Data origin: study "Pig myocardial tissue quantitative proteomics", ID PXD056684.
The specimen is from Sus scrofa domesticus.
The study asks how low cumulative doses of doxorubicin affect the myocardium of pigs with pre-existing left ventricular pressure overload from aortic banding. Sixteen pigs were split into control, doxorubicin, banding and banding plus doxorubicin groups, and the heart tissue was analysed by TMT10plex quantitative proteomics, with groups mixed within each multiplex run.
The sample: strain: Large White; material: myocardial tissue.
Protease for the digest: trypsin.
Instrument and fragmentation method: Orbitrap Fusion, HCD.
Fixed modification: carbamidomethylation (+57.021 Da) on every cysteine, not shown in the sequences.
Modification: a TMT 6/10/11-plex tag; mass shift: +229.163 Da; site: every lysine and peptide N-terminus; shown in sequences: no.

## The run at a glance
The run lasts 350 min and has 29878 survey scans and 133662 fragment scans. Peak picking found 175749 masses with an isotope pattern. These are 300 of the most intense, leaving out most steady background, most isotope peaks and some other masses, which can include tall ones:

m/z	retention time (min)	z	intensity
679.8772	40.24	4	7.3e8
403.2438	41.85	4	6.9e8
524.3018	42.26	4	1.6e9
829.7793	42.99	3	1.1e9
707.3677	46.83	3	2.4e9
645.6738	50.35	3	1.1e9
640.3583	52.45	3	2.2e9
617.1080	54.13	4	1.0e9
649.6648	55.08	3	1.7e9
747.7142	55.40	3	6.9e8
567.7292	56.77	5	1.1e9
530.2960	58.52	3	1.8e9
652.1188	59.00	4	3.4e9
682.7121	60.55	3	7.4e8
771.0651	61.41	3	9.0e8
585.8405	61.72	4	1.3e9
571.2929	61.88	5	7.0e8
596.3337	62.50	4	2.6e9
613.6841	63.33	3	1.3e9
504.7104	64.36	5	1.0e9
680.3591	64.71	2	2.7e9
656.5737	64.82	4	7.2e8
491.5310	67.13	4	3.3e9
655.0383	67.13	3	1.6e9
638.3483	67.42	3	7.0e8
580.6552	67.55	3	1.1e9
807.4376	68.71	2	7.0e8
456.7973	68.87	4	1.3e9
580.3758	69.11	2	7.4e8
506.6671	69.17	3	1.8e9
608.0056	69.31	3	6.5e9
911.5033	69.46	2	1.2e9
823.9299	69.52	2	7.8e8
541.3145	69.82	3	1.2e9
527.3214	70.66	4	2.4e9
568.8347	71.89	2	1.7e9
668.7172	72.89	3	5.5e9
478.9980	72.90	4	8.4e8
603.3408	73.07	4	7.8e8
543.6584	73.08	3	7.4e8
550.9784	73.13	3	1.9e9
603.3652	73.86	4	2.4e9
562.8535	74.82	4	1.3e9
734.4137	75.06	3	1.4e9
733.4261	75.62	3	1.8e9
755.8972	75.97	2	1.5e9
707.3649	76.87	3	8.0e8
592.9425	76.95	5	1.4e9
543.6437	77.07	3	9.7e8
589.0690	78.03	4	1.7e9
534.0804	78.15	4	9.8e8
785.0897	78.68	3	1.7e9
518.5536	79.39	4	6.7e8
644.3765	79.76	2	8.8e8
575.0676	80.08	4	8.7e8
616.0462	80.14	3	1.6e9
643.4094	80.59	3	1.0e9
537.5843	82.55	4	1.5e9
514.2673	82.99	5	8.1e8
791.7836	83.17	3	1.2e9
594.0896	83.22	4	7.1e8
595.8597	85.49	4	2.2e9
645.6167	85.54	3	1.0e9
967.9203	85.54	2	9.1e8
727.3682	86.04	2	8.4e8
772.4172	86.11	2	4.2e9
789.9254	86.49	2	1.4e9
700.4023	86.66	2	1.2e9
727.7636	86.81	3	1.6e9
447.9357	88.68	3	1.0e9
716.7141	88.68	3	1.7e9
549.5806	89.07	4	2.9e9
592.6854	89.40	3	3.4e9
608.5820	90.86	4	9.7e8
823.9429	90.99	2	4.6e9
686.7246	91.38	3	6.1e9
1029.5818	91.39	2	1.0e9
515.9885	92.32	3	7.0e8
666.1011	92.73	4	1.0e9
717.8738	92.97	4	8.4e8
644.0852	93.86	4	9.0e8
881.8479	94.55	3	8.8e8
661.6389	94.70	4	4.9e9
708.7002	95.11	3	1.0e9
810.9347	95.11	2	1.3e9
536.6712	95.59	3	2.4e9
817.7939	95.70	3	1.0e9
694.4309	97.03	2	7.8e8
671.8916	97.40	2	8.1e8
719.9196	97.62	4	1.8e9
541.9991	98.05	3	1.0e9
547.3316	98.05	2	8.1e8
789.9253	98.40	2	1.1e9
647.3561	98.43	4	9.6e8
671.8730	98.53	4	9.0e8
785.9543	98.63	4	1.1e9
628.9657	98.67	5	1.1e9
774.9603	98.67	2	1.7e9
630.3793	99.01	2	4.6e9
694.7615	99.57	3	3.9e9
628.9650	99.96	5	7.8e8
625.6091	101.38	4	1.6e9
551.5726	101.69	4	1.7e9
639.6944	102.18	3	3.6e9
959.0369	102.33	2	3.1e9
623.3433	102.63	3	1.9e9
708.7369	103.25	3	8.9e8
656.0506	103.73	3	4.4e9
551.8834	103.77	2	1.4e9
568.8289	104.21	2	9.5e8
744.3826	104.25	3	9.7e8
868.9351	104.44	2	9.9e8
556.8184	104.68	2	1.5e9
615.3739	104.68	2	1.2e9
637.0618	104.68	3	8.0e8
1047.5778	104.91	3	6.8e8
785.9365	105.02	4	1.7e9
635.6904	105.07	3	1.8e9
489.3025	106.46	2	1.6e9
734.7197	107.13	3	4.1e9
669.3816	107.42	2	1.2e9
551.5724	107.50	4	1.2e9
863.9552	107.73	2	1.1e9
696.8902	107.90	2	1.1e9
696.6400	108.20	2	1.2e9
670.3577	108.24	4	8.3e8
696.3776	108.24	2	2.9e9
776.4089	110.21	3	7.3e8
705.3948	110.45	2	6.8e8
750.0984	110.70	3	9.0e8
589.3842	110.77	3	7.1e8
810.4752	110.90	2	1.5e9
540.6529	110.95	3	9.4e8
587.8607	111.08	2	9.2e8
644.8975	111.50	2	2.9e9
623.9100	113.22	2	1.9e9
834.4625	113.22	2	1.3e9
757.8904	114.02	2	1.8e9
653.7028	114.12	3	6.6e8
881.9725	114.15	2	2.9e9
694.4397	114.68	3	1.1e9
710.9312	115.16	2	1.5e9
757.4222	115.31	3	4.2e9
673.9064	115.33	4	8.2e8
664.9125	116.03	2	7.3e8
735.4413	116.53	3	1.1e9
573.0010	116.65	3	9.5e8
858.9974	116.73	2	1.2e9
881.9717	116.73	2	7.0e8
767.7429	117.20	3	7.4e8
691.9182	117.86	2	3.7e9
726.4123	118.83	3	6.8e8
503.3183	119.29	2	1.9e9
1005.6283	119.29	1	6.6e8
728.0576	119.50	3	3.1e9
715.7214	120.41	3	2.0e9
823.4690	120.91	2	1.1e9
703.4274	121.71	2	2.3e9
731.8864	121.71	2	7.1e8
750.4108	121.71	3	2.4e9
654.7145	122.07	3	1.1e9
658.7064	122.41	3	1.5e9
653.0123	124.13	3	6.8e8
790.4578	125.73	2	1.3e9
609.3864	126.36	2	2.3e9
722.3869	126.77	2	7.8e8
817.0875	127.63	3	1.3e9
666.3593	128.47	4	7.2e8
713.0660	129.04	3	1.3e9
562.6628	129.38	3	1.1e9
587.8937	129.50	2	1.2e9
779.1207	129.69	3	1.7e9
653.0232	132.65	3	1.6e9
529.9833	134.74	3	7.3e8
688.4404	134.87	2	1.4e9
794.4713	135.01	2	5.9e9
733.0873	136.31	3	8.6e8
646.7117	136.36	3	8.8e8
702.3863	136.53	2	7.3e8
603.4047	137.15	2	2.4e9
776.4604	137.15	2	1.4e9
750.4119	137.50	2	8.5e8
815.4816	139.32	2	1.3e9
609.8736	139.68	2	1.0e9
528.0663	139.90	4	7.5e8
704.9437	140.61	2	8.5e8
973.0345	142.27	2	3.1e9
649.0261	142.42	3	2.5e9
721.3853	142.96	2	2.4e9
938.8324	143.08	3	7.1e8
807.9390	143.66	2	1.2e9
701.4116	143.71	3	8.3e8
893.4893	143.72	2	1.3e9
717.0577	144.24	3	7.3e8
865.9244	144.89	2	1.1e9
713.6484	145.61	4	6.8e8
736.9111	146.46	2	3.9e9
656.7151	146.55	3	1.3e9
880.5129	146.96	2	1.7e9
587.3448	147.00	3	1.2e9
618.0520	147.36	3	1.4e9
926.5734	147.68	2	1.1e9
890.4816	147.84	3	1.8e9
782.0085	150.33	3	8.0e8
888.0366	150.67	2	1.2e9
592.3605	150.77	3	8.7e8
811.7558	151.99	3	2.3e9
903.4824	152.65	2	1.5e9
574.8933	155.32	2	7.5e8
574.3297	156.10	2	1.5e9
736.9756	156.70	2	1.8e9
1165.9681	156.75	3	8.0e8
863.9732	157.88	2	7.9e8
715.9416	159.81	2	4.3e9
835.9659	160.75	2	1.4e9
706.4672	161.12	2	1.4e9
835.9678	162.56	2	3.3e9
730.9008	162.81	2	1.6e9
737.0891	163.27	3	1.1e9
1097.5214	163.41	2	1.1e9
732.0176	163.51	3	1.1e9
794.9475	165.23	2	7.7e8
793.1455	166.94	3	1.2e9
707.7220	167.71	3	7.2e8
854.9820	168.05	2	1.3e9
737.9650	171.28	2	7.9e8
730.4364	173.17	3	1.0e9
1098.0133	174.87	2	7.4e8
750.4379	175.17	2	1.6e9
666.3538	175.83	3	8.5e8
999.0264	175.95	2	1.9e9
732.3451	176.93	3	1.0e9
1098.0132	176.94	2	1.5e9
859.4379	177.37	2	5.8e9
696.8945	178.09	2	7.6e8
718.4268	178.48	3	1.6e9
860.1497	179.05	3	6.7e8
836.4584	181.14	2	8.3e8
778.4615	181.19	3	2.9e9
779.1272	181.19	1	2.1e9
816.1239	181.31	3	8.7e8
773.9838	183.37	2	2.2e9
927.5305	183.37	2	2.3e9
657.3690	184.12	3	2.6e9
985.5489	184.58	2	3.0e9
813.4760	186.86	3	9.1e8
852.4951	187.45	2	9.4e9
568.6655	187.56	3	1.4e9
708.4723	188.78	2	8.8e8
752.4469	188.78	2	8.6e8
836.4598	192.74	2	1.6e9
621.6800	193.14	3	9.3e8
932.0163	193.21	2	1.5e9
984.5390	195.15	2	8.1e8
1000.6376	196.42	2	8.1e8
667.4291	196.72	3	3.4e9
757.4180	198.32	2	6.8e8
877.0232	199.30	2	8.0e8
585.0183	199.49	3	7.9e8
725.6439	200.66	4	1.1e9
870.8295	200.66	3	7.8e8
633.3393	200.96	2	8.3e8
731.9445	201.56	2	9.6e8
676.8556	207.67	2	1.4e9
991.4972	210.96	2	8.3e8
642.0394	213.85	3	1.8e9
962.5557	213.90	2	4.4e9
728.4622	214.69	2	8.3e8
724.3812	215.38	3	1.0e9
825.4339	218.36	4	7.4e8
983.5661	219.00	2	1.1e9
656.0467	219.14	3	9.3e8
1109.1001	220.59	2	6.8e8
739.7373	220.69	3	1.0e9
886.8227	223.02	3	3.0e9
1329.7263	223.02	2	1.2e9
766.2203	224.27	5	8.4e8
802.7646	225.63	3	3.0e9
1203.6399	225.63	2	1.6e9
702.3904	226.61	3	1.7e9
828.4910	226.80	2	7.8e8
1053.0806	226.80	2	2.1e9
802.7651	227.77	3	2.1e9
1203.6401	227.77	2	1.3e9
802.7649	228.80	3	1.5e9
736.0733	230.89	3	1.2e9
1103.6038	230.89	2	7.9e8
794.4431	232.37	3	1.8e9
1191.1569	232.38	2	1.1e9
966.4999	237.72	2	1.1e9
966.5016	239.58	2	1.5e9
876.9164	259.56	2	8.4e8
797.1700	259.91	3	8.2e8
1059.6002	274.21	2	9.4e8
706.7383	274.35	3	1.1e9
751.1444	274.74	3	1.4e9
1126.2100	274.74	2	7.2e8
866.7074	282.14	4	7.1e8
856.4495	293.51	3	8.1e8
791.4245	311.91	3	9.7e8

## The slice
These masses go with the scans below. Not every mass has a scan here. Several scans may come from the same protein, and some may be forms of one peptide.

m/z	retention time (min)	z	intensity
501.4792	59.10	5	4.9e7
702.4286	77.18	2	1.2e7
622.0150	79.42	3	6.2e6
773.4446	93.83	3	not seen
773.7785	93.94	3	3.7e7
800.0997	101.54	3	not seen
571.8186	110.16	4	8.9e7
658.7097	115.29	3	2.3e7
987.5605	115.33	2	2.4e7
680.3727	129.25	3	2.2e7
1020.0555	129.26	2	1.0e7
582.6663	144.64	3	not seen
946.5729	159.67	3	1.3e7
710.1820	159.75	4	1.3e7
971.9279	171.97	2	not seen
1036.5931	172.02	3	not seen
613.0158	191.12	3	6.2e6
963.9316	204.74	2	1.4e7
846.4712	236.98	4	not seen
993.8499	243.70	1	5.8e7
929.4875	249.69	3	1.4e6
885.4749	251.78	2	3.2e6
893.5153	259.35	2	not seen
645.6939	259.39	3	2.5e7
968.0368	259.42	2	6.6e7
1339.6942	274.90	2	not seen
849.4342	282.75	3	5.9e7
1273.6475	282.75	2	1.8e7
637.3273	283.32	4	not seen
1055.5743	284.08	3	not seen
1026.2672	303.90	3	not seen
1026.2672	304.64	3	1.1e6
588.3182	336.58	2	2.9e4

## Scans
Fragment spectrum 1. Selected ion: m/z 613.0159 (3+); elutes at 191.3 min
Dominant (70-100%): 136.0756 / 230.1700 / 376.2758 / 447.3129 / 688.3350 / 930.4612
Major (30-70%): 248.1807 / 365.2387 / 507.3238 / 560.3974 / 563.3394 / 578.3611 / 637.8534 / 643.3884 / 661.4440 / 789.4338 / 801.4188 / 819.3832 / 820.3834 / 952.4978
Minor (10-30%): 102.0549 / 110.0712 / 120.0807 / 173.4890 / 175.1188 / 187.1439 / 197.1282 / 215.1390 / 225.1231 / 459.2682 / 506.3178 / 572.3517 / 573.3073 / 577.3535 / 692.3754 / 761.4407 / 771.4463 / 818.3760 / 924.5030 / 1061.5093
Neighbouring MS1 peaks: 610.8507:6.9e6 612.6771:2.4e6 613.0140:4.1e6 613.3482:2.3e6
Likeliest peptide: YLGPEYLQAIANVR via the M+1 peak, 0.90
Interpreted peaks:
175.1188: y1
459.2682: y4
572.3517: y5
643.3884: y6
771.4463: y7
506.3178: b2
563.3394: b3
789.4338: b5
952.4978: b6
365.2387: a1
761.4407: a5
924.5030: a6
102.0549: immonium E
136.0756: immonium Y
230.1700: tag ion
507.3238: b2 M+1

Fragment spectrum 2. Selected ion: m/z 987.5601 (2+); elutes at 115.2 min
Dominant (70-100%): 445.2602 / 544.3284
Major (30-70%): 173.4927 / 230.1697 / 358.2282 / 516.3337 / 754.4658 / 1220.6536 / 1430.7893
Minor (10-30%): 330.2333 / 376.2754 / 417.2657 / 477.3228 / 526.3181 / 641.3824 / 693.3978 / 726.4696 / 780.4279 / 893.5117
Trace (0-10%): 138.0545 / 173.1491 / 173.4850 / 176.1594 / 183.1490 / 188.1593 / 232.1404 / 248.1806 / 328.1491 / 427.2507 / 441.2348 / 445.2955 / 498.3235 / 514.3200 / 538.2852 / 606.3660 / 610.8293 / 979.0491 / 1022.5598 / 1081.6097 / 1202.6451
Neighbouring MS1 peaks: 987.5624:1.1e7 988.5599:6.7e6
Likeliest peptide: QSVPLPTELSSETK, 0.99
Interpreted peaks:
376.2754: y1
477.3228: y2
606.3660: y3
693.3978: y4
780.4279: y5
893.5117: y6
1022.5598: y7
1220.6536: y9
610.8293: y9^2
1430.7893: y11
358.2282: b1
445.2602: b2
544.3284: b3
641.3824: b4
754.4658: b5
1081.6097: b8
1202.6451: y9-H2O
427.2507: b2-H2O
526.3181: b3-H2O
330.2333: a1
417.2657: a2
516.3337: a3
726.4696: a5
979.0491: parent-NH3^2
328.1491: PTE internal
441.2348: LPTE internal
538.2852: PLPTE internal
230.1697: tag ion

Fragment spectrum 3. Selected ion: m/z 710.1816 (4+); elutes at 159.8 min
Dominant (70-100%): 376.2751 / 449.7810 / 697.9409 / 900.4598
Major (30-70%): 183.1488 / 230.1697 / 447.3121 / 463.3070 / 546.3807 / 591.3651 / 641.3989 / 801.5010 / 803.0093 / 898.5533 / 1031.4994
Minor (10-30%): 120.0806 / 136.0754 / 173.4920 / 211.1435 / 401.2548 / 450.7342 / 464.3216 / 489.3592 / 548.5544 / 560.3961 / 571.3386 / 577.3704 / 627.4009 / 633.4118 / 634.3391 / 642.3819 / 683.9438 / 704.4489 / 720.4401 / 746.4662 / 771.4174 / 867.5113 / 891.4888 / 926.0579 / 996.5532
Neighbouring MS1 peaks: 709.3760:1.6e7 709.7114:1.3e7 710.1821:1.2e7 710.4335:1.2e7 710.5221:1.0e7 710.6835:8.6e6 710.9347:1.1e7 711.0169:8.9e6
Likeliest peptide: QLVKPEQLPIYTAPPLQSK, 0.99
Interpreted peaks:
376.2751: y1
463.3070: y2
591.3651: y3
704.4489: y4
801.5010: y5
401.2548: y5^2
898.5533: y6
449.7810: y6^2
464.3216: b4^2
577.3704: b6^2
641.3989: b7^2
697.9409: b8^2
746.4662: b9^2
803.0093: b10^2
926.0579: b12-H2O^2
183.1488: LP-CO internal
211.1435: LP internal
136.0754: immonium Y
230.1697: tag ion
Looks chimeric with: NVQAEEMVEFSSGLK/3 at m/z 709.38, with y2 489.3592, y3 546.3807, b3 571.3386, y4 633.4118, y5 720.4401, b5 771.4174, y6 867.5113, b6 900.4598, y7 996.5532, b7 1031.4994

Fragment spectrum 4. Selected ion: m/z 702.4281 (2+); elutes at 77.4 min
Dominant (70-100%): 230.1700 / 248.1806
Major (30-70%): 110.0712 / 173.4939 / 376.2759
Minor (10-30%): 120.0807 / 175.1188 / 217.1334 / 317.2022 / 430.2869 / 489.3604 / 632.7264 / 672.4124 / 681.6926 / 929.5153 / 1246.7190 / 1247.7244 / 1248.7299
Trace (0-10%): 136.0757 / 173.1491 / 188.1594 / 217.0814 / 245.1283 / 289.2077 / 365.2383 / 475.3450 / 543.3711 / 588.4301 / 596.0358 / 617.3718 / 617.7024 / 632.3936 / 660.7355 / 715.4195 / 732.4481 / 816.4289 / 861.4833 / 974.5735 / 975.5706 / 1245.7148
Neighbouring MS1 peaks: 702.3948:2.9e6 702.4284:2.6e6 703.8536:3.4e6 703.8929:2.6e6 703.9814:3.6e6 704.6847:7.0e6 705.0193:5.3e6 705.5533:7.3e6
Likeliest peptide: SLIEQEVK, 0.50; alternatively SLLEQEVK, 0.50
Interpreted peaks for the first candidate:
376.2759: y1
475.3450: y2
732.4481: y4
861.4833: y5
974.5735: y6
317.2022: b1
430.2869: b2
543.3711: b3
672.4124: b4
929.5153: b6
715.4195: y4-NH3
289.2077: a1
230.1700: tag ion
975.5706: y6 M+1

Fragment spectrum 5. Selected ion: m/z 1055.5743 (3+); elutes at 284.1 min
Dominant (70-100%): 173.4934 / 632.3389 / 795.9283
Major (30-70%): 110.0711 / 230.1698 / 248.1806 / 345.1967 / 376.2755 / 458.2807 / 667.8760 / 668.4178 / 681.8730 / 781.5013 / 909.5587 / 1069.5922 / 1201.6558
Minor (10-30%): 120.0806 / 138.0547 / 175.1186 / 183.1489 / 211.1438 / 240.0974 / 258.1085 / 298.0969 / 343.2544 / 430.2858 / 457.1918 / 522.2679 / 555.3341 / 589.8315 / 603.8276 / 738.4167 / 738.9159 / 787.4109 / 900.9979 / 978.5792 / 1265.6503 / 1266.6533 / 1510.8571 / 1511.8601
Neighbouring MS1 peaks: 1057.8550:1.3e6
Likeliest peptide: DIPILQCHGVLDPLVPLM[+15.9949]FGSLTVER, 0.99
Interpreted peaks:
175.1186: y1
1265.6503: y11
345.1967: b1
458.2807: b2
555.3341: b3
668.4178: b4
781.5013: b5
909.5587: b6
1069.5922: b7
603.8276: b8^2
632.3389: b9^2
681.8730: b10^2
738.4167: b11^2
795.9283: b12^2
900.9979: b14^2
1201.6558: y11-CH4SO
1510.8571: y14-CH4SO
787.4109: b12-NH3^2
430.2858: a2
183.1489: IP-CO internal
211.1438: IP internal
298.0969: CH internal
110.0711: immonium H
120.0806: immonium F
230.1698: tag ion
738.9159: b11^2 M+1
1266.6533: y11 M+1
1511.8601: y14-CH4SO M+1

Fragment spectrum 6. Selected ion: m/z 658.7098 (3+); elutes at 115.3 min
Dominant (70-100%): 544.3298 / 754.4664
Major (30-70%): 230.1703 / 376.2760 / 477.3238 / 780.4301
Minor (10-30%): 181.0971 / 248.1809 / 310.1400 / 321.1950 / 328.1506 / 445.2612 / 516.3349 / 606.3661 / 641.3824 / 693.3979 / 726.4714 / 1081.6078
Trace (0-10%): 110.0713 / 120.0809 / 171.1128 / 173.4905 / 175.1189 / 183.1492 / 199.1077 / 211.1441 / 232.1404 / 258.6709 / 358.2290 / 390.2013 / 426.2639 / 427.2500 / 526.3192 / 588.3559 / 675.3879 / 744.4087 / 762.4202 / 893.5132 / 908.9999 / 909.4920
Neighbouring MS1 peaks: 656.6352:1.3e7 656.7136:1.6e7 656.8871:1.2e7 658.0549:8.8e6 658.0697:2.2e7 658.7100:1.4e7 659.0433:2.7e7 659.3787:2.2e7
The same neutral mass as scan 2, at another charge and at about the same time. The peaks in common include that scan's b5, b8, y1, y2, y3, y4, y5 and y6.
Likeliest peptide: QSVPLPTELSSETK, 0.99
Interpreted peaks:
376.2760: y1
477.3238: y2
606.3661: y3
693.3979: y4
780.4301: y5
893.5132: y6
358.2290: b1
445.2612: b2
544.3298: b3
641.3824: b4
754.4664: b5
1081.6078: b8
588.3559: y3-H2O
675.3879: y4-H2O
762.4202: y5-H2O
427.2500: b2-H2O
526.3192: b3-H2O
516.3349: a3
726.4714: a5
171.1128: PT-CO internal
181.0971: PT-H2O internal
183.1492: PL-CO internal
199.1077: PT internal
211.1441: PL internal
310.1400: PTE-H2O internal
328.1506: PTE internal
230.1703: tag ion

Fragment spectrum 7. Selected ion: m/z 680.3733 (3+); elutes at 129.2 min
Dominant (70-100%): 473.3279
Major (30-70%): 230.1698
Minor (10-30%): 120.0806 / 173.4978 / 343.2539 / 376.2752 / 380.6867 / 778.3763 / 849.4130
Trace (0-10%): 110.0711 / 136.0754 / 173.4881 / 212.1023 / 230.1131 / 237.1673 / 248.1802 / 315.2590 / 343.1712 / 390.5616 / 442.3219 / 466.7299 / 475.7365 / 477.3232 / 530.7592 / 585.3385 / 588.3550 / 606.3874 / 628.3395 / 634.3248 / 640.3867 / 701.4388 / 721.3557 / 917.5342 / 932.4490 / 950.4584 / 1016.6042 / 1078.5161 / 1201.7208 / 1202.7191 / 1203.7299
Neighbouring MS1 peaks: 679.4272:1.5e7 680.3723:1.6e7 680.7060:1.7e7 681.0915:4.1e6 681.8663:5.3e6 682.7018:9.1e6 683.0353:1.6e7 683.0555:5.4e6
Likeliest peptide: SESTSGATQFLLDPK, 0.99
Interpreted peaks:
376.2752: y1
473.3279: y2
237.1673: y2^2
588.3550: y3
701.4388: y4
634.3248: b4
721.3557: b5
778.3763: b6
849.4130: b7
950.4584: b8
1078.5161: b9
932.4490: b8-H2O
212.1023: TQ-H2O internal
230.1131: TQ internal
120.0806: immonium F
230.1698: tag ion

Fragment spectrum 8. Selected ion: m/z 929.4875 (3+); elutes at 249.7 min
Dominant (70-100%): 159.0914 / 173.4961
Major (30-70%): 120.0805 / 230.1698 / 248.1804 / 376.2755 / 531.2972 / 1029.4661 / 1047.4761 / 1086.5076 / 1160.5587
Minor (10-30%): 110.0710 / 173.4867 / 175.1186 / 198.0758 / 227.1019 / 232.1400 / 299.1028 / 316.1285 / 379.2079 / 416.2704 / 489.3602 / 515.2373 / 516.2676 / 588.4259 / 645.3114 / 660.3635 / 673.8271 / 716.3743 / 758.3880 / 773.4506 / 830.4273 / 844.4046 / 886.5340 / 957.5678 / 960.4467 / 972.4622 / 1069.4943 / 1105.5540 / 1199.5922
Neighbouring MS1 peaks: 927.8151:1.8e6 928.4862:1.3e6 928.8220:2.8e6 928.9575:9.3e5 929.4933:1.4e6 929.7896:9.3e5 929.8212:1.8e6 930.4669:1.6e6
Likeliest peptide: QGAGGQGGSGGLSQEDTLALLEGLVSR, 0.60
Interpreted peaks:
175.1186: y1
660.3635: y6
773.4506: y7
886.5340: y8
957.5678: y9
230.1698: tag ion
Looks chimeric with: SVDGQEDSIWELLNQAQEHFGR/3 at m/z 929.79, with y2 232.1400, y3 379.2079, b2 416.2704, y4 516.2676, b3 531.2972, y5 645.3114, b5 716.3743, y7 844.4046, b7 960.4467, y8 972.4622, b8 1047.4761, y9 1086.5076, b9 1160.5587, y10 1199.5922

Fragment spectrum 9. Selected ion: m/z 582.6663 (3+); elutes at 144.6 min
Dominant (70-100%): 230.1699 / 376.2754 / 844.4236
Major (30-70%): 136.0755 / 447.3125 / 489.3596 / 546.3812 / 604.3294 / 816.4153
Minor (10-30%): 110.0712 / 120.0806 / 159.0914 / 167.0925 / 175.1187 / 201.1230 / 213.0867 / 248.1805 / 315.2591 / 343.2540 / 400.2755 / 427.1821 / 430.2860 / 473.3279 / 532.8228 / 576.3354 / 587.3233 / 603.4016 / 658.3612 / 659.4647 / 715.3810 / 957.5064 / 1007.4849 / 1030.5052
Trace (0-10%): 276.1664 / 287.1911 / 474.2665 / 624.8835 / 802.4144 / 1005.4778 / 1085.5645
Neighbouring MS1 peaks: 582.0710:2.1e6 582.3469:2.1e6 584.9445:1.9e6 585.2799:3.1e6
Likeliest peptide: AIEDADWILNK, 0.90
Interpreted peaks:
376.2754: y1
603.4016: y3
658.3612: b4
844.4236: b6
1030.5052: b7
159.0914: immonium W
230.1699: tag ion

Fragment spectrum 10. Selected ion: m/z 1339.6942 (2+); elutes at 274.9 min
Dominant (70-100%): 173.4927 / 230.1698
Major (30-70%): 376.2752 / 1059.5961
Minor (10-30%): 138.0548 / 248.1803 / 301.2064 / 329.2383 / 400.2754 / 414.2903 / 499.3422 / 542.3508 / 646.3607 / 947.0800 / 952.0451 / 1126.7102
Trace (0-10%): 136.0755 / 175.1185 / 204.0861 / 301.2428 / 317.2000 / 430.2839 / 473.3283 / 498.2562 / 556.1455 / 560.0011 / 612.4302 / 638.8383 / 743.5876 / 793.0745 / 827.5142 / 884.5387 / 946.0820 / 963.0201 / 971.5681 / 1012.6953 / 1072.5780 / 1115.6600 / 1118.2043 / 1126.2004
Likeliest peptide: no peptide assigned

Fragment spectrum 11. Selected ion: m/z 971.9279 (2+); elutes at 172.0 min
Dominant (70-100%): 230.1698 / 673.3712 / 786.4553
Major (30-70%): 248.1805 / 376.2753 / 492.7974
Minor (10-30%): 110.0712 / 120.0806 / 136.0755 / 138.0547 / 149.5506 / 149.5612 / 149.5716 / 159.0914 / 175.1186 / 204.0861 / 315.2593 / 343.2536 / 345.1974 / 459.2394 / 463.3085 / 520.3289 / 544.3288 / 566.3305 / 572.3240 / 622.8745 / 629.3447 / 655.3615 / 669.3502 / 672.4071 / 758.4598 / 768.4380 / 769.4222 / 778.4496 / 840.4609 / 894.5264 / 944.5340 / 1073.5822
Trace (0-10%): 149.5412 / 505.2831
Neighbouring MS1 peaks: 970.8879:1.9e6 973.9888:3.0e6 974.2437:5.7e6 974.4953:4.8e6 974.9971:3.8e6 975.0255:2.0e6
Likeliest peptide: DNLTLWTSDM[+15.9949]QGDDS, 0.90
Interpreted peaks:
345.1974: b1
459.2394: b2
572.3240: b3
673.3712: b4
786.4553: b5
1073.5822: b7
655.3615: b4-H2O
768.4380: b5-H2O
769.4222: b5-NH3
544.3288: a3
758.4598: a5
159.0914: immonium W
230.1698: tag ion

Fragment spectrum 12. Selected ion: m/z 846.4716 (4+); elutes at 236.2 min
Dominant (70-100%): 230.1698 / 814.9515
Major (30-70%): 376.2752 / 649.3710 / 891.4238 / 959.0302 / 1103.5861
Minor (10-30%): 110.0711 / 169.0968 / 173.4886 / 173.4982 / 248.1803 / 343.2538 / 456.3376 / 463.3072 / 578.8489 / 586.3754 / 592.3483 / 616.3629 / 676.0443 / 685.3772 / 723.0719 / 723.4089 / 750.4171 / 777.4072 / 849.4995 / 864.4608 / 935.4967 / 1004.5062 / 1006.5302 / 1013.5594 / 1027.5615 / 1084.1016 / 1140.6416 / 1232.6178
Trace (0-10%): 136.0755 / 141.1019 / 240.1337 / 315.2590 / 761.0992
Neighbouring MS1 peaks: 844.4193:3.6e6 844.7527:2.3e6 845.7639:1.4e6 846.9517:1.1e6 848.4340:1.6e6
Likeliest peptide: LICCDILDVLDKHLIPAANTGESK, 0.99
Interpreted peaks:
376.2752: y1
463.3072: y2
592.3483: y3
649.3710: y4
750.4171: y5
864.4608: y6
935.4967: y7
1006.5302: y8
1103.5861: y9
343.2538: b1
456.3376: b2
616.3629: b3
891.4238: b5
1004.5062: b6
1232.6178: b8
959.0302: b12^2
1027.5615: b13^2
685.3772: b13^3
1084.1016: b14^2
723.0719: b14^3
1140.6416: b15^2
315.2590: a1
141.1019: PA-CO internal
169.0968: PA internal
240.1337: PAA internal
586.3754: LDK internal
110.0711: immonium H
230.1698: tag ion
723.4089: b14^3 M+1

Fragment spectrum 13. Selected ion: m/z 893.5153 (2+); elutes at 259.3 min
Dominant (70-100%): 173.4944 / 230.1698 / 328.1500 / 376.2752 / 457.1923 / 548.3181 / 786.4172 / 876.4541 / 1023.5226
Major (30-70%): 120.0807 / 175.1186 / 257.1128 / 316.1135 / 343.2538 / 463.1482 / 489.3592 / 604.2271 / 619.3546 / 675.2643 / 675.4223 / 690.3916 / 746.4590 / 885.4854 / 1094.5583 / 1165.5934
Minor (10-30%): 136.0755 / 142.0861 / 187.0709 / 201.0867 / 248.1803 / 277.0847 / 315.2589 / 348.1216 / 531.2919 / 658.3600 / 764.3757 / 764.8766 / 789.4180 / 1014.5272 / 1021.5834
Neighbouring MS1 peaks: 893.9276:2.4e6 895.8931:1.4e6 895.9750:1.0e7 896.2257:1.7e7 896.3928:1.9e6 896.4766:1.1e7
Likeliest peptide: LAGVTALSCWLPLR, 0.60
Interpreted peaks:
175.1186: y1
658.3600: y11^2
343.2538: b1
315.2589: a1
230.1698: tag ion

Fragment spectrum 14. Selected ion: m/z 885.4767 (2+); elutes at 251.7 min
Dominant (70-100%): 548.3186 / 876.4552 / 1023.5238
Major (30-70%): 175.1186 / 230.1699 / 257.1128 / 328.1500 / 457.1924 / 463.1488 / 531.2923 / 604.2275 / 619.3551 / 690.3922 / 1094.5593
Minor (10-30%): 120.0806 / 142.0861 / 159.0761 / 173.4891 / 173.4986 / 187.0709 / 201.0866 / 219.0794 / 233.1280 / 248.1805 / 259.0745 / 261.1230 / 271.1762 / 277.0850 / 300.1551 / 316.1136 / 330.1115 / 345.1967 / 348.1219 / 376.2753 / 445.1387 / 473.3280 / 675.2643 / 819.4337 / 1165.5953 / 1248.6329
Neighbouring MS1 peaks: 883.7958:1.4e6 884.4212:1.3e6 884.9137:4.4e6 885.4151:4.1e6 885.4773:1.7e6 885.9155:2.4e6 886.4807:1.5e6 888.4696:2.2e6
Likeliest peptide: DLLFTDACLGFLR, 0.90
Interpreted peaks:
175.1186: y1
345.1967: b1
1165.5953: b8
271.1762: y2-NH3
819.4337: y7-NH3
876.4552: parent-H2O^2
120.0806: immonium F
230.1699: tag ion

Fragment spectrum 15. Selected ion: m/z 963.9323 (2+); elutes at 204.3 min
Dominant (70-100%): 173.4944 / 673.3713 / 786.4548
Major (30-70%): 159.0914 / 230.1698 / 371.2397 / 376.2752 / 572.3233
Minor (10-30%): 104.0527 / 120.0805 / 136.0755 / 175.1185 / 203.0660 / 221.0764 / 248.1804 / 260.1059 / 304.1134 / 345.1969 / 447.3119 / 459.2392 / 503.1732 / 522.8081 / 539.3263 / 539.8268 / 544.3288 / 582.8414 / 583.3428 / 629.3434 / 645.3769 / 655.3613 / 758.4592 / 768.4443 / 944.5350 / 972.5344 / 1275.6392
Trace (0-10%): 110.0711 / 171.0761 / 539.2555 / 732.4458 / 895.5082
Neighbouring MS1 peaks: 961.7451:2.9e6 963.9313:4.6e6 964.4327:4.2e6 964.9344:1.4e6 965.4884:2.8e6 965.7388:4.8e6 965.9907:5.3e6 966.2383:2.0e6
Compared with scan 11, the neutral mass is about 15.99 Da lighter. The peaks in common include that scan's b1, b2, b3, b4 and b5.
Likeliest peptide: DNLTLWTSDMQGDDS, 0.99
Interpreted peaks:
221.0764: y2
345.1969: b1
459.2392: b2
572.3233: b3
673.3713: b4
786.4548: b5
972.5344: b6
1275.6392: b9
203.0660: y2-H2O
503.1732: y5-H2O
655.3613: b4-H2O
768.4443: b5-H2O
544.3288: a3
645.3769: a4
758.4592: a5
944.5350: a6
260.1059: MQ internal
304.1134: TSD internal
104.0527: immonium M
159.0914: immonium W
230.1698: tag ion

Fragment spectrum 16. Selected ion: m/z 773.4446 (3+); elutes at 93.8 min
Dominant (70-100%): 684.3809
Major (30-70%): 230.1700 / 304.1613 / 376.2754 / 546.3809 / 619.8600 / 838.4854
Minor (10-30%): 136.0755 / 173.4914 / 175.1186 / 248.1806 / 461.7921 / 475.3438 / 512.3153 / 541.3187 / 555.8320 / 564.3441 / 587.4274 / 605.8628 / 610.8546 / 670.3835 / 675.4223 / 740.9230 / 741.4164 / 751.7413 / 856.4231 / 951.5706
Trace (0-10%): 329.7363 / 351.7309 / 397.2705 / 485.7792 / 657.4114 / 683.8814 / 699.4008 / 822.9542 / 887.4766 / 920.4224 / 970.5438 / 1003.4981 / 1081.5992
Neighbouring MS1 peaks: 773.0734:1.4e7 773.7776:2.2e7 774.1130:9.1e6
Likeliest peptide: KAYTTSQEIYEAVK, 0.99
Interpreted peaks:
376.2754: y1
475.3438: y2
546.3809: y3
675.4223: y4
838.4854: y5
951.5706: y6
587.4274: b1
329.7363: b2^2
461.7921: b4^2
512.3153: b5^2
555.8320: b6^2
619.8600: b7^2
684.3809: b8^2
740.9230: b9^2
657.4114: y4-H2O
610.8546: b7-H2O^2
136.0755: immonium Y
230.1700: tag ion

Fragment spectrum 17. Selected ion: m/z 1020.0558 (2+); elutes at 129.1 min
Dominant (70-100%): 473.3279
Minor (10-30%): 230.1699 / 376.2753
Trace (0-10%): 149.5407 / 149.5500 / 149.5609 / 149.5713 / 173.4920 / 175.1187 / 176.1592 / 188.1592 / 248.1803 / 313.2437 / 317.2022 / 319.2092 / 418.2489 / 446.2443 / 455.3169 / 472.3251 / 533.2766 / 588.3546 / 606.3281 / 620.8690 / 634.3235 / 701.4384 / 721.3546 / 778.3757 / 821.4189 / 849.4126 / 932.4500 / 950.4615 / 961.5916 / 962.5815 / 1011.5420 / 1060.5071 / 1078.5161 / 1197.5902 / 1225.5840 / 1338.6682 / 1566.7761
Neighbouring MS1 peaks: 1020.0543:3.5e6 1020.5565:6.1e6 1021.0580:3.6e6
The same neutral mass as scan 7, in a different charge state and at about the same time. Shared peaks include scan 7's b6, b7, b8, b9, y1, y2, y3 and y4.
Likeliest peptide: SESTSGATQFLLDPK, 0.99
Interpreted peaks:
376.2753: y1
473.3279: y2
588.3546: y3
701.4384: y4
961.5916: y6
317.2022: b1
446.2443: b2
533.2766: b3
634.3235: b4
721.3546: b5
778.3757: b6
849.4126: b7
950.4615: b8
1078.5161: b9
1225.5840: b10
1338.6682: b11
1566.7761: b13
455.3169: y2-H2O
932.4500: b8-H2O
1060.5071: b9-H2O
418.2489: a2
606.3281: a4
821.4189: a7
1197.5902: a10
1011.5420: parent-NH3^2
230.1699: tag ion

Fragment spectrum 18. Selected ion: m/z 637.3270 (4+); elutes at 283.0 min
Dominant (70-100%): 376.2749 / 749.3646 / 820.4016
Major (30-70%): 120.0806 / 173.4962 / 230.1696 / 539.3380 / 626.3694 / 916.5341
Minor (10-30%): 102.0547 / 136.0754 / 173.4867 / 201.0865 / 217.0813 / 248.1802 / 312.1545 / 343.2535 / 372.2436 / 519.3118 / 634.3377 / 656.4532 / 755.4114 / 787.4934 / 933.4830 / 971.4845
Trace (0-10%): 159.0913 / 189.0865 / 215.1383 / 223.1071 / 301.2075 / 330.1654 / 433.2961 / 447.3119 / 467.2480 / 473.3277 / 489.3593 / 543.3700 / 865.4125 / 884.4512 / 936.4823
Likeliest peptide: AAFDDAIAELDTLSEESYK, 0.99
Interpreted peaks:
376.2749: y1
539.3380: y2
626.3694: y3
755.4114: y4
884.4512: y5
971.4845: y6
301.2075: b1
372.2436: b2
519.3118: b3
634.3377: b4
749.3646: b5
820.4016: b6
933.4830: b7
189.0865: DT-CO internal
201.0865: AE internal
215.1383: TL internal
217.0813: DT internal
312.1545: LDT-H2O internal
330.1654: LDT internal
102.0547: immonium E
120.0806: immonium F
136.0754: immonium Y
230.1696: tag ion

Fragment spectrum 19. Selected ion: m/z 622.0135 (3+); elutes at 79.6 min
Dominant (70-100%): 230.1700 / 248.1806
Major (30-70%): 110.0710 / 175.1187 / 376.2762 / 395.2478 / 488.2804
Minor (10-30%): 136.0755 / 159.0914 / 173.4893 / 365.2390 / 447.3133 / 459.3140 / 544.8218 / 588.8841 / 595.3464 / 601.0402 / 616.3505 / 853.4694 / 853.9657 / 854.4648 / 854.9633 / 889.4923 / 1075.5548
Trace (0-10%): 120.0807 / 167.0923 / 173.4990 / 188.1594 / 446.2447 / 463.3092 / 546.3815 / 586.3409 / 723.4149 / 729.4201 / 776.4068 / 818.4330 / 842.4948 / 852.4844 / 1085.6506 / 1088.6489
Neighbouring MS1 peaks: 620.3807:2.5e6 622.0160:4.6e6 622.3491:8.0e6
Likeliest peptide: KSDADLTWNSLR, 0.90
Interpreted peaks:
175.1187: y1
776.4068: y6
889.4923: y7
1075.5548: y9
395.2478: b3^2
488.2804: b5^2
544.8218: b6^2
595.3464: b7^2
586.3409: b7-H2O^2
159.0914: immonium W
230.1700: tag ion

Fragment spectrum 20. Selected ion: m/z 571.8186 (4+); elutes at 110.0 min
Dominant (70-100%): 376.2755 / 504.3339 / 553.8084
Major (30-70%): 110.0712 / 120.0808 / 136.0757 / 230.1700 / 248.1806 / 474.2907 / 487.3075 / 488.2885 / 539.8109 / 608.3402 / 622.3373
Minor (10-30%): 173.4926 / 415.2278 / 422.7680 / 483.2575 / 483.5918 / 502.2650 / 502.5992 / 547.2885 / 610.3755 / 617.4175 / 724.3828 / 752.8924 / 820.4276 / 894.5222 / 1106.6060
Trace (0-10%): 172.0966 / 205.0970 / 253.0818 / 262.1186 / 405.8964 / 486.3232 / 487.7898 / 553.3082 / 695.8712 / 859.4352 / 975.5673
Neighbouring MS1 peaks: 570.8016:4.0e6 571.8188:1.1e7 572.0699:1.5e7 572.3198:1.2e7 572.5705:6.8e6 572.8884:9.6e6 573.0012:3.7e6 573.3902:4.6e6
Likeliest peptide: MIREYRQMVETELK, 0.30
Interpreted peaks:
376.2755: y1
474.2907: b2
539.8109: b6^2
136.0757: immonium Y
230.1700: tag ion

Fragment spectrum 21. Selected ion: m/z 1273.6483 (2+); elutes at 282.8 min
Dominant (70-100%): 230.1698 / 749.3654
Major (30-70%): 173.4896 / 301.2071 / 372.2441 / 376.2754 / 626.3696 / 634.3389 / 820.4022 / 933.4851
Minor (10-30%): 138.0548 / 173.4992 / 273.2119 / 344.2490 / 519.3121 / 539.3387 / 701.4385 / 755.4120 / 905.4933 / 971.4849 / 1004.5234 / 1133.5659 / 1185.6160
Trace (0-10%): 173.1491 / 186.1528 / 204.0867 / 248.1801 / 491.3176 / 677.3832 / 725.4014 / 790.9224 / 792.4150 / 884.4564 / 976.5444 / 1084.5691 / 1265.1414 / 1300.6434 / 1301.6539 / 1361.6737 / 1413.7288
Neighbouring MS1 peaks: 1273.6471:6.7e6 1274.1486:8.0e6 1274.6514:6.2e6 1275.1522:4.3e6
Same neutral mass as scan 18, in a different charge state and at about the same time. Shared peaks include scan 18's b6, b7, y1, y2, y3, y4, y5 and y6.
Likeliest peptide: AAFDDAIAELDTLSEESYK, 0.99
Interpreted peaks:
376.2754: y1
539.3387: y2
626.3696: y3
755.4120: y4
884.4564: y5
971.4849: y6
1084.5691: y7
1185.6160: y8
1300.6434: y9
1413.7288: y10
301.2071: b1
372.2441: b2
519.3121: b3
634.3389: b4
749.3654: b5
820.4022: b6
933.4851: b7
1004.5234: b8
1133.5659: b9
1361.6737: b11
273.2119: a1
344.2490: a2
491.3176: a3
905.4933: a7
1265.1414: parent-NH3^2
230.1698: tag ion
1301.6539: y9 M+1

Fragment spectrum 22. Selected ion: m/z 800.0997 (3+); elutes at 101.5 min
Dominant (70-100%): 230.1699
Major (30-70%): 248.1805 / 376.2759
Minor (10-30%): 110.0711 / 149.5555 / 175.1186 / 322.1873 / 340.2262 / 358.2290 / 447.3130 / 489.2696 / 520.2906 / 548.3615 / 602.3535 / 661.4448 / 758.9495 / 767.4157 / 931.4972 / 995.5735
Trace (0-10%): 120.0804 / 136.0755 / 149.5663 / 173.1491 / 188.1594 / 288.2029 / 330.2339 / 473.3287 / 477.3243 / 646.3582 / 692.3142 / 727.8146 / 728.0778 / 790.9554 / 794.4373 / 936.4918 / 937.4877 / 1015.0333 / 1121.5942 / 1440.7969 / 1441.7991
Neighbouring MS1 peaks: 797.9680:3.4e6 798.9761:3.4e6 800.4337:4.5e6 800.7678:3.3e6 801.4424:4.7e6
Likeliest peptide: LHSADLSPREEQGGGVGTK via the M+2 peak, 0.40; alternatively LHSADLSPREEQ[+0.9840]GGGVGTK via the M+1 peak, 0.15; alternatively HPGGPGPSARPARQGLGSGSGLR, 0.05
Interpreted peaks for the first candidate:
376.2759: y1
477.3243: y2
110.0711: immonium H
230.1699: tag ion

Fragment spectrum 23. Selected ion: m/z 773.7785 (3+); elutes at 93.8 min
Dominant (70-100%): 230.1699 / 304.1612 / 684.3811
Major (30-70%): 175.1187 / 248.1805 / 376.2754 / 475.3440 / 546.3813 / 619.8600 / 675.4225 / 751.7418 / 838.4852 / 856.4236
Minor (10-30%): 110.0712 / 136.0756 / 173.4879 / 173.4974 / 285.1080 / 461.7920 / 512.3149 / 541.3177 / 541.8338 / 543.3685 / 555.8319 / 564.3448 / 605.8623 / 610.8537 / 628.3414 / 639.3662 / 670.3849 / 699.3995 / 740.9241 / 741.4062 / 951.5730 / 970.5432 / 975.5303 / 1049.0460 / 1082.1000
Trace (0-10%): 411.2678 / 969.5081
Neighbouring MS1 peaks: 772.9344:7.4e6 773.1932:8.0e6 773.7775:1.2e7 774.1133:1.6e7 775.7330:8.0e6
Likeliest peptide: KAYTTSQEIYEAVK via the M+1 peak, 0.99
Interpreted peaks:
376.2754: y1
475.3440: y2
546.3813: y3
675.4225: y4
838.4852: y5
951.5730: y6
411.2678: b3^2
461.7920: b4^2
512.3149: b5^2
555.8319: b6^2
619.8600: b7^2
684.3811: b8^2
740.9241: b9^2
610.8537: b7-H2O^2
136.0756: immonium Y
230.1699: tag ion

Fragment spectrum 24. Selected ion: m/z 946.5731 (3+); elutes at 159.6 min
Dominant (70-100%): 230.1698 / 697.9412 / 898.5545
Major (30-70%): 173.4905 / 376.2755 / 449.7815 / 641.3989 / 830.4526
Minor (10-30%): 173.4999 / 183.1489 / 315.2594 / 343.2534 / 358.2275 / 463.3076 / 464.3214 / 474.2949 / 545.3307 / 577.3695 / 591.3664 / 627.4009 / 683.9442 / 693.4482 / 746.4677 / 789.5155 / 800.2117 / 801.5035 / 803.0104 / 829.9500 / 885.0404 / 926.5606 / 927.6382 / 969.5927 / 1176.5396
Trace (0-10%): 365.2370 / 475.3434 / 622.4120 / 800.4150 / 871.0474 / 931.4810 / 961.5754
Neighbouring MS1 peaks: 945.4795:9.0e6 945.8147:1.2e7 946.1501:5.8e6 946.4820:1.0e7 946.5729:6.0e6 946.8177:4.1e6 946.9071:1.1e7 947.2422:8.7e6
Same neutral mass as scan 3, at another charge and at about the same time. Shared peaks include scan 3's b9^2, b10^2, y1, y2, y3, y5, y6 and y6^2.
Likeliest peptide: QLVKPEQLPIYTAPPLQSK, 0.99
Interpreted peaks:
376.2755: y1
463.3076: y2
591.3664: y3
801.5035: y5
898.5545: y6
449.7815: y6^2
969.5927: y7
358.2275: b1
927.6382: b4
464.3214: b4^2
577.3695: b6^2
641.3989: b7^2
697.9412: b8^2
746.4677: b9^2
803.0104: b10^2
926.5606: b12-NH3^2
961.5754: b13-H2O^2
230.1698: tag ion

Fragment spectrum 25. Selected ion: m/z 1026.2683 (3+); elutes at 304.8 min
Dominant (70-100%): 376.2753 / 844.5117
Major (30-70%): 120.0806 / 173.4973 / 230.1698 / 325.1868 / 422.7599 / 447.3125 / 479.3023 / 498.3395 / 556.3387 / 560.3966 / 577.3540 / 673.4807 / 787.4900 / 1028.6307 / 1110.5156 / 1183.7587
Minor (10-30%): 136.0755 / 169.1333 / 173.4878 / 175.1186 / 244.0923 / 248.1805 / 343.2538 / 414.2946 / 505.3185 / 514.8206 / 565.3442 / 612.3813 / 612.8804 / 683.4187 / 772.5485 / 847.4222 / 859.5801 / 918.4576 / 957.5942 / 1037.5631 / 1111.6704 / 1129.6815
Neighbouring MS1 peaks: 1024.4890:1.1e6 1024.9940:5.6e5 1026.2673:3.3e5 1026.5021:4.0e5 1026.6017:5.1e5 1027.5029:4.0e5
Likeliest peptide: IAYPLGLATIGATVCYPVQSVIIAK, 0.99
Interpreted peaks:
376.2753: y1
447.3125: y2
560.3966: y3
673.4807: y4
772.5485: y5
859.5801: y6
1183.7587: y9
343.2538: b1
414.2946: b2
577.3540: b3
787.4900: b5
844.5117: b6
957.5942: b7
1028.6307: b8
1129.6815: b9
1111.6704: b9-H2O
325.1868: PVQ internal
136.0755: immonium Y
230.1698: tag ion

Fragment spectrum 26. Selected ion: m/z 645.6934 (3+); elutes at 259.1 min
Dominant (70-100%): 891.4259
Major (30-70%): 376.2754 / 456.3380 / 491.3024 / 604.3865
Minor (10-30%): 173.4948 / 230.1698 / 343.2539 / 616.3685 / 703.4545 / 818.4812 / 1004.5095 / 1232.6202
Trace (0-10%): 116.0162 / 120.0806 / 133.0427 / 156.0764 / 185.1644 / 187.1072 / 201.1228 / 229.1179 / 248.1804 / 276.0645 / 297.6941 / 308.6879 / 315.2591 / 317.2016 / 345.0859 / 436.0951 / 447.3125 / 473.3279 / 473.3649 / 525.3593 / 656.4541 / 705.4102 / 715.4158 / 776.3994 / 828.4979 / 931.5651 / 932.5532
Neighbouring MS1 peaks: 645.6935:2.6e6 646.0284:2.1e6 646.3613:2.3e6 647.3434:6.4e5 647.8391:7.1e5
Compared with scan 12, this peptide measures about 1447.80 Da lighter. Recurring here: that scan's b1, b2, b3, b5, b6, b8 and y1.
Likeliest peptide: LICCDILDVLDK, 0.99
Interpreted peaks:
376.2754: y1
491.3024: y2
604.3865: y3
703.4545: y4
818.4812: y5
931.5651: y6
343.2539: b1
456.3380: b2
616.3685: b3
776.3994: b4
891.4259: b5
1004.5095: b6
1232.6202: b8
315.2591: a1
201.1228: DI-CO internal
229.1179: DI internal
276.0645: CD internal
436.0951: CCD internal
133.0427: immonium C(cam)
230.1698: tag ion

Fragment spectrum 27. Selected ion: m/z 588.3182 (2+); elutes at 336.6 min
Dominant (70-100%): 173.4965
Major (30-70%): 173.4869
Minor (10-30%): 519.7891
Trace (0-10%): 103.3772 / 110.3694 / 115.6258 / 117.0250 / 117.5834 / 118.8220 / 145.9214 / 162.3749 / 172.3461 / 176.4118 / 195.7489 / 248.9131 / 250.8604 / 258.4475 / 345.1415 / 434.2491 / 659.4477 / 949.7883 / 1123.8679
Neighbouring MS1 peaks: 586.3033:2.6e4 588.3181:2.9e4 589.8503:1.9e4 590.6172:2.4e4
Likeliest peptide: AAALFGAYY, 0.50
Interpreted peaks:
345.1415: y2

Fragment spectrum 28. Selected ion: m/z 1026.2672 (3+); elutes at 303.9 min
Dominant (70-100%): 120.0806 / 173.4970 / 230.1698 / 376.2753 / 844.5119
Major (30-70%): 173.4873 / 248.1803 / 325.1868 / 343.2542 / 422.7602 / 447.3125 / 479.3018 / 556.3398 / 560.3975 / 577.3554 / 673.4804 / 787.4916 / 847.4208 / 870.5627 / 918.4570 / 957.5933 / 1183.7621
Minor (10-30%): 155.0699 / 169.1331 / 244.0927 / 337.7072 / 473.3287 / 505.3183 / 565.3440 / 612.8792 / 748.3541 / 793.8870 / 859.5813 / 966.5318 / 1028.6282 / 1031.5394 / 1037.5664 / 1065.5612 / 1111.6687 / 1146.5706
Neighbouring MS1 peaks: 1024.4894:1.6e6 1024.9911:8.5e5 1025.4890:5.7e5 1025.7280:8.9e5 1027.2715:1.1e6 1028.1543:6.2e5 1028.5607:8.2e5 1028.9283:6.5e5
The same precursor as scan 25. Shared peaks include that scan's b7, b8, y1, y2, y3, y4, y6 and y9.
Likeliest peptide: IAYPLGLATIGATVCYPVQSVIIAK, 0.99
Interpreted peaks:
376.2753: y1
447.3125: y2
560.3975: y3
673.4804: y4
859.5813: y6
1183.7621: y9
343.2542: b1
577.3554: b3
787.4916: b5
844.5119: b6
957.5933: b7
1028.6282: b8
1111.6687: b9-H2O
325.1868: PVQ internal
230.1698: tag ion

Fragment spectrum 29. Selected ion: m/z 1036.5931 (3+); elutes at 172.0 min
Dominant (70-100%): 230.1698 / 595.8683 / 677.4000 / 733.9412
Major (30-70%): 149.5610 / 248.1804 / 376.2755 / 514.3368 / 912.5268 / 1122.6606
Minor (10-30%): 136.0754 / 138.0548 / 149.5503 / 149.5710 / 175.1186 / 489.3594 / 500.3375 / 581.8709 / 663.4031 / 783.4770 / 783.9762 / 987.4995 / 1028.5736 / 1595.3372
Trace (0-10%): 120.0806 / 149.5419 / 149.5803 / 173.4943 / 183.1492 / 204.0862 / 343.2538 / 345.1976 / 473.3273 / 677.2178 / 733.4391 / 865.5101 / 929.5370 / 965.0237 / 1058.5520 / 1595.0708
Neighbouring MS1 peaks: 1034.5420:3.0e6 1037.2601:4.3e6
Likeliest peptide: KLAQQYYLVYQEPIPTAQLVQR, 0.90
Interpreted peaks:
175.1186: y1
912.5268: y8
1122.6606: y10
514.3368: b5^2
595.8683: b6^2
677.4000: b7^2
733.9412: b8^2
783.4770: b9^2
136.0754: immonium Y
230.1698: tag ion
783.9762: b9^2 M+1

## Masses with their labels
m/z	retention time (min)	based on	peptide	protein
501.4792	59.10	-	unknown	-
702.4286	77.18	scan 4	SLIEQEVK (I or L uncertain)	LYPLA1
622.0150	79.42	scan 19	KSDADLTWNSLR	INHCA
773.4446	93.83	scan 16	KAYTTSQEIYEAVK	APOOL
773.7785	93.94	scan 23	KAYTTSQEIYEAVK via the M+1 peak	APOOL
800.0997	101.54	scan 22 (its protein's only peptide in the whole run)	LHSADLSPREEQGGGVGTK via the M+2 peak (only a guess)	PRDM8, if the peptide is right (rests on one peptide)
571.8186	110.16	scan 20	MIREYRQMVETELK (only a guess)	YWHAE, if the peptide is right
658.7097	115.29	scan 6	QSVPLPTELSSETK	APOOL
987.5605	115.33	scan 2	QSVPLPTELSSETK	APOOL
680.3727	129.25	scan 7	SESTSGATQFLLDPK	APOOL
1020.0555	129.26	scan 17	SESTSGATQFLLDPK	APOOL
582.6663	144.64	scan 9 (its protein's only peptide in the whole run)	AIEDADWILNK	LYRM9 (rests on one peptide)
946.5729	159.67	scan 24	QLVKPEQLPIYTAPPLQSK	APOOL
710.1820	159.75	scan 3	QLVKPEQLPIYTAPPLQSK	APOOL
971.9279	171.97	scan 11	DNLTLWTSDM[+15.9949]QGDDS	a variant or close relative of YWHAE
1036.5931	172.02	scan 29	KLAQQYYLVYQEPIPTAQLVQR	PSMA2
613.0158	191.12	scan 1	YLGPEYLQAIANVR via the M+1 peak	INHCA
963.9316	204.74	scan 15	DNLTLWTSDMQGDDS	a variant or close relative of YWHAE
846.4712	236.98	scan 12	LICCDILDVLDKHLIPAANTGESK	YWHAE
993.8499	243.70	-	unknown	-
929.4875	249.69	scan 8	QGAGGQGGSGGLSQEDTLALLEGLVSR (uncertain)	SUN2, if the peptide is right
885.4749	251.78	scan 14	DLLFTDACLGFLR	INHCA
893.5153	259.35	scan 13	LAGVTALSCWLPLR (uncertain)	LYPLA1, if the peptide is right
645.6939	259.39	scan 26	LICCDILDVLDK	YWHAE
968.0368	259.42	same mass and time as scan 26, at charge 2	LICCDILDVLDK	YWHAE
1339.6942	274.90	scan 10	unknown	-
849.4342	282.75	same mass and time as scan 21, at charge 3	AAFDDAIAELDTLSEESYK	YWHAE
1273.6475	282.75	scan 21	AAFDDAIAELDTLSEESYK	YWHAE
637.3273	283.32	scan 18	AAFDDAIAELDTLSEESYK	YWHAE
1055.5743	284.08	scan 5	DIPILQCHGVLDPLVPLM[+15.9949]FGSLTVER	LYPLA1
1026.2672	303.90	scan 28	IAYPLGLATIGATVCYPVQSVIIAK	APOOL
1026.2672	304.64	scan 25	IAYPLGLATIGATVCYPVQSVIIAK	APOOL
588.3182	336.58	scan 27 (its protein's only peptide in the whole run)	AAALFGAYY (uncertain)	Transient receptor potential cation channel subfamily M member 2 (A0A8D1UXC6), if the peptide is right (rests on one peptide)

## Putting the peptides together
- Scans 1, 14 and 19: 3 peptides of Inhibitor of carbonic anhydrase (INHCA, Q29545). These scans cover residues 311-323, 456-467 and 675-688 of its 704 residues.
- Scans 2, 3, 6, 7, 16, 17, 23, 24, 25 and 28: 5 peptides of MICOS complex subunit (APOOL, A0A8D1L910). These scans cover residues 35-53, 139-163, 168-181, 220-233 and 236-250 of its 269 residues.
- Scans 4 and 5: 2 peptides of Acyl-protein thioesterase 1 (LYPLA1, A0A0B8RTH9). These scans cover residues 98-105 and 163-188 of its 230 residues. Scan 13 may belong here too.
- Scans 11, 12, 15, 18, 21 and 26: 4 peptides of 14-3-3 protein epsilon (YWHAE, A0A8D0XST7) or of its close relatives. Scan 20 may belong here too.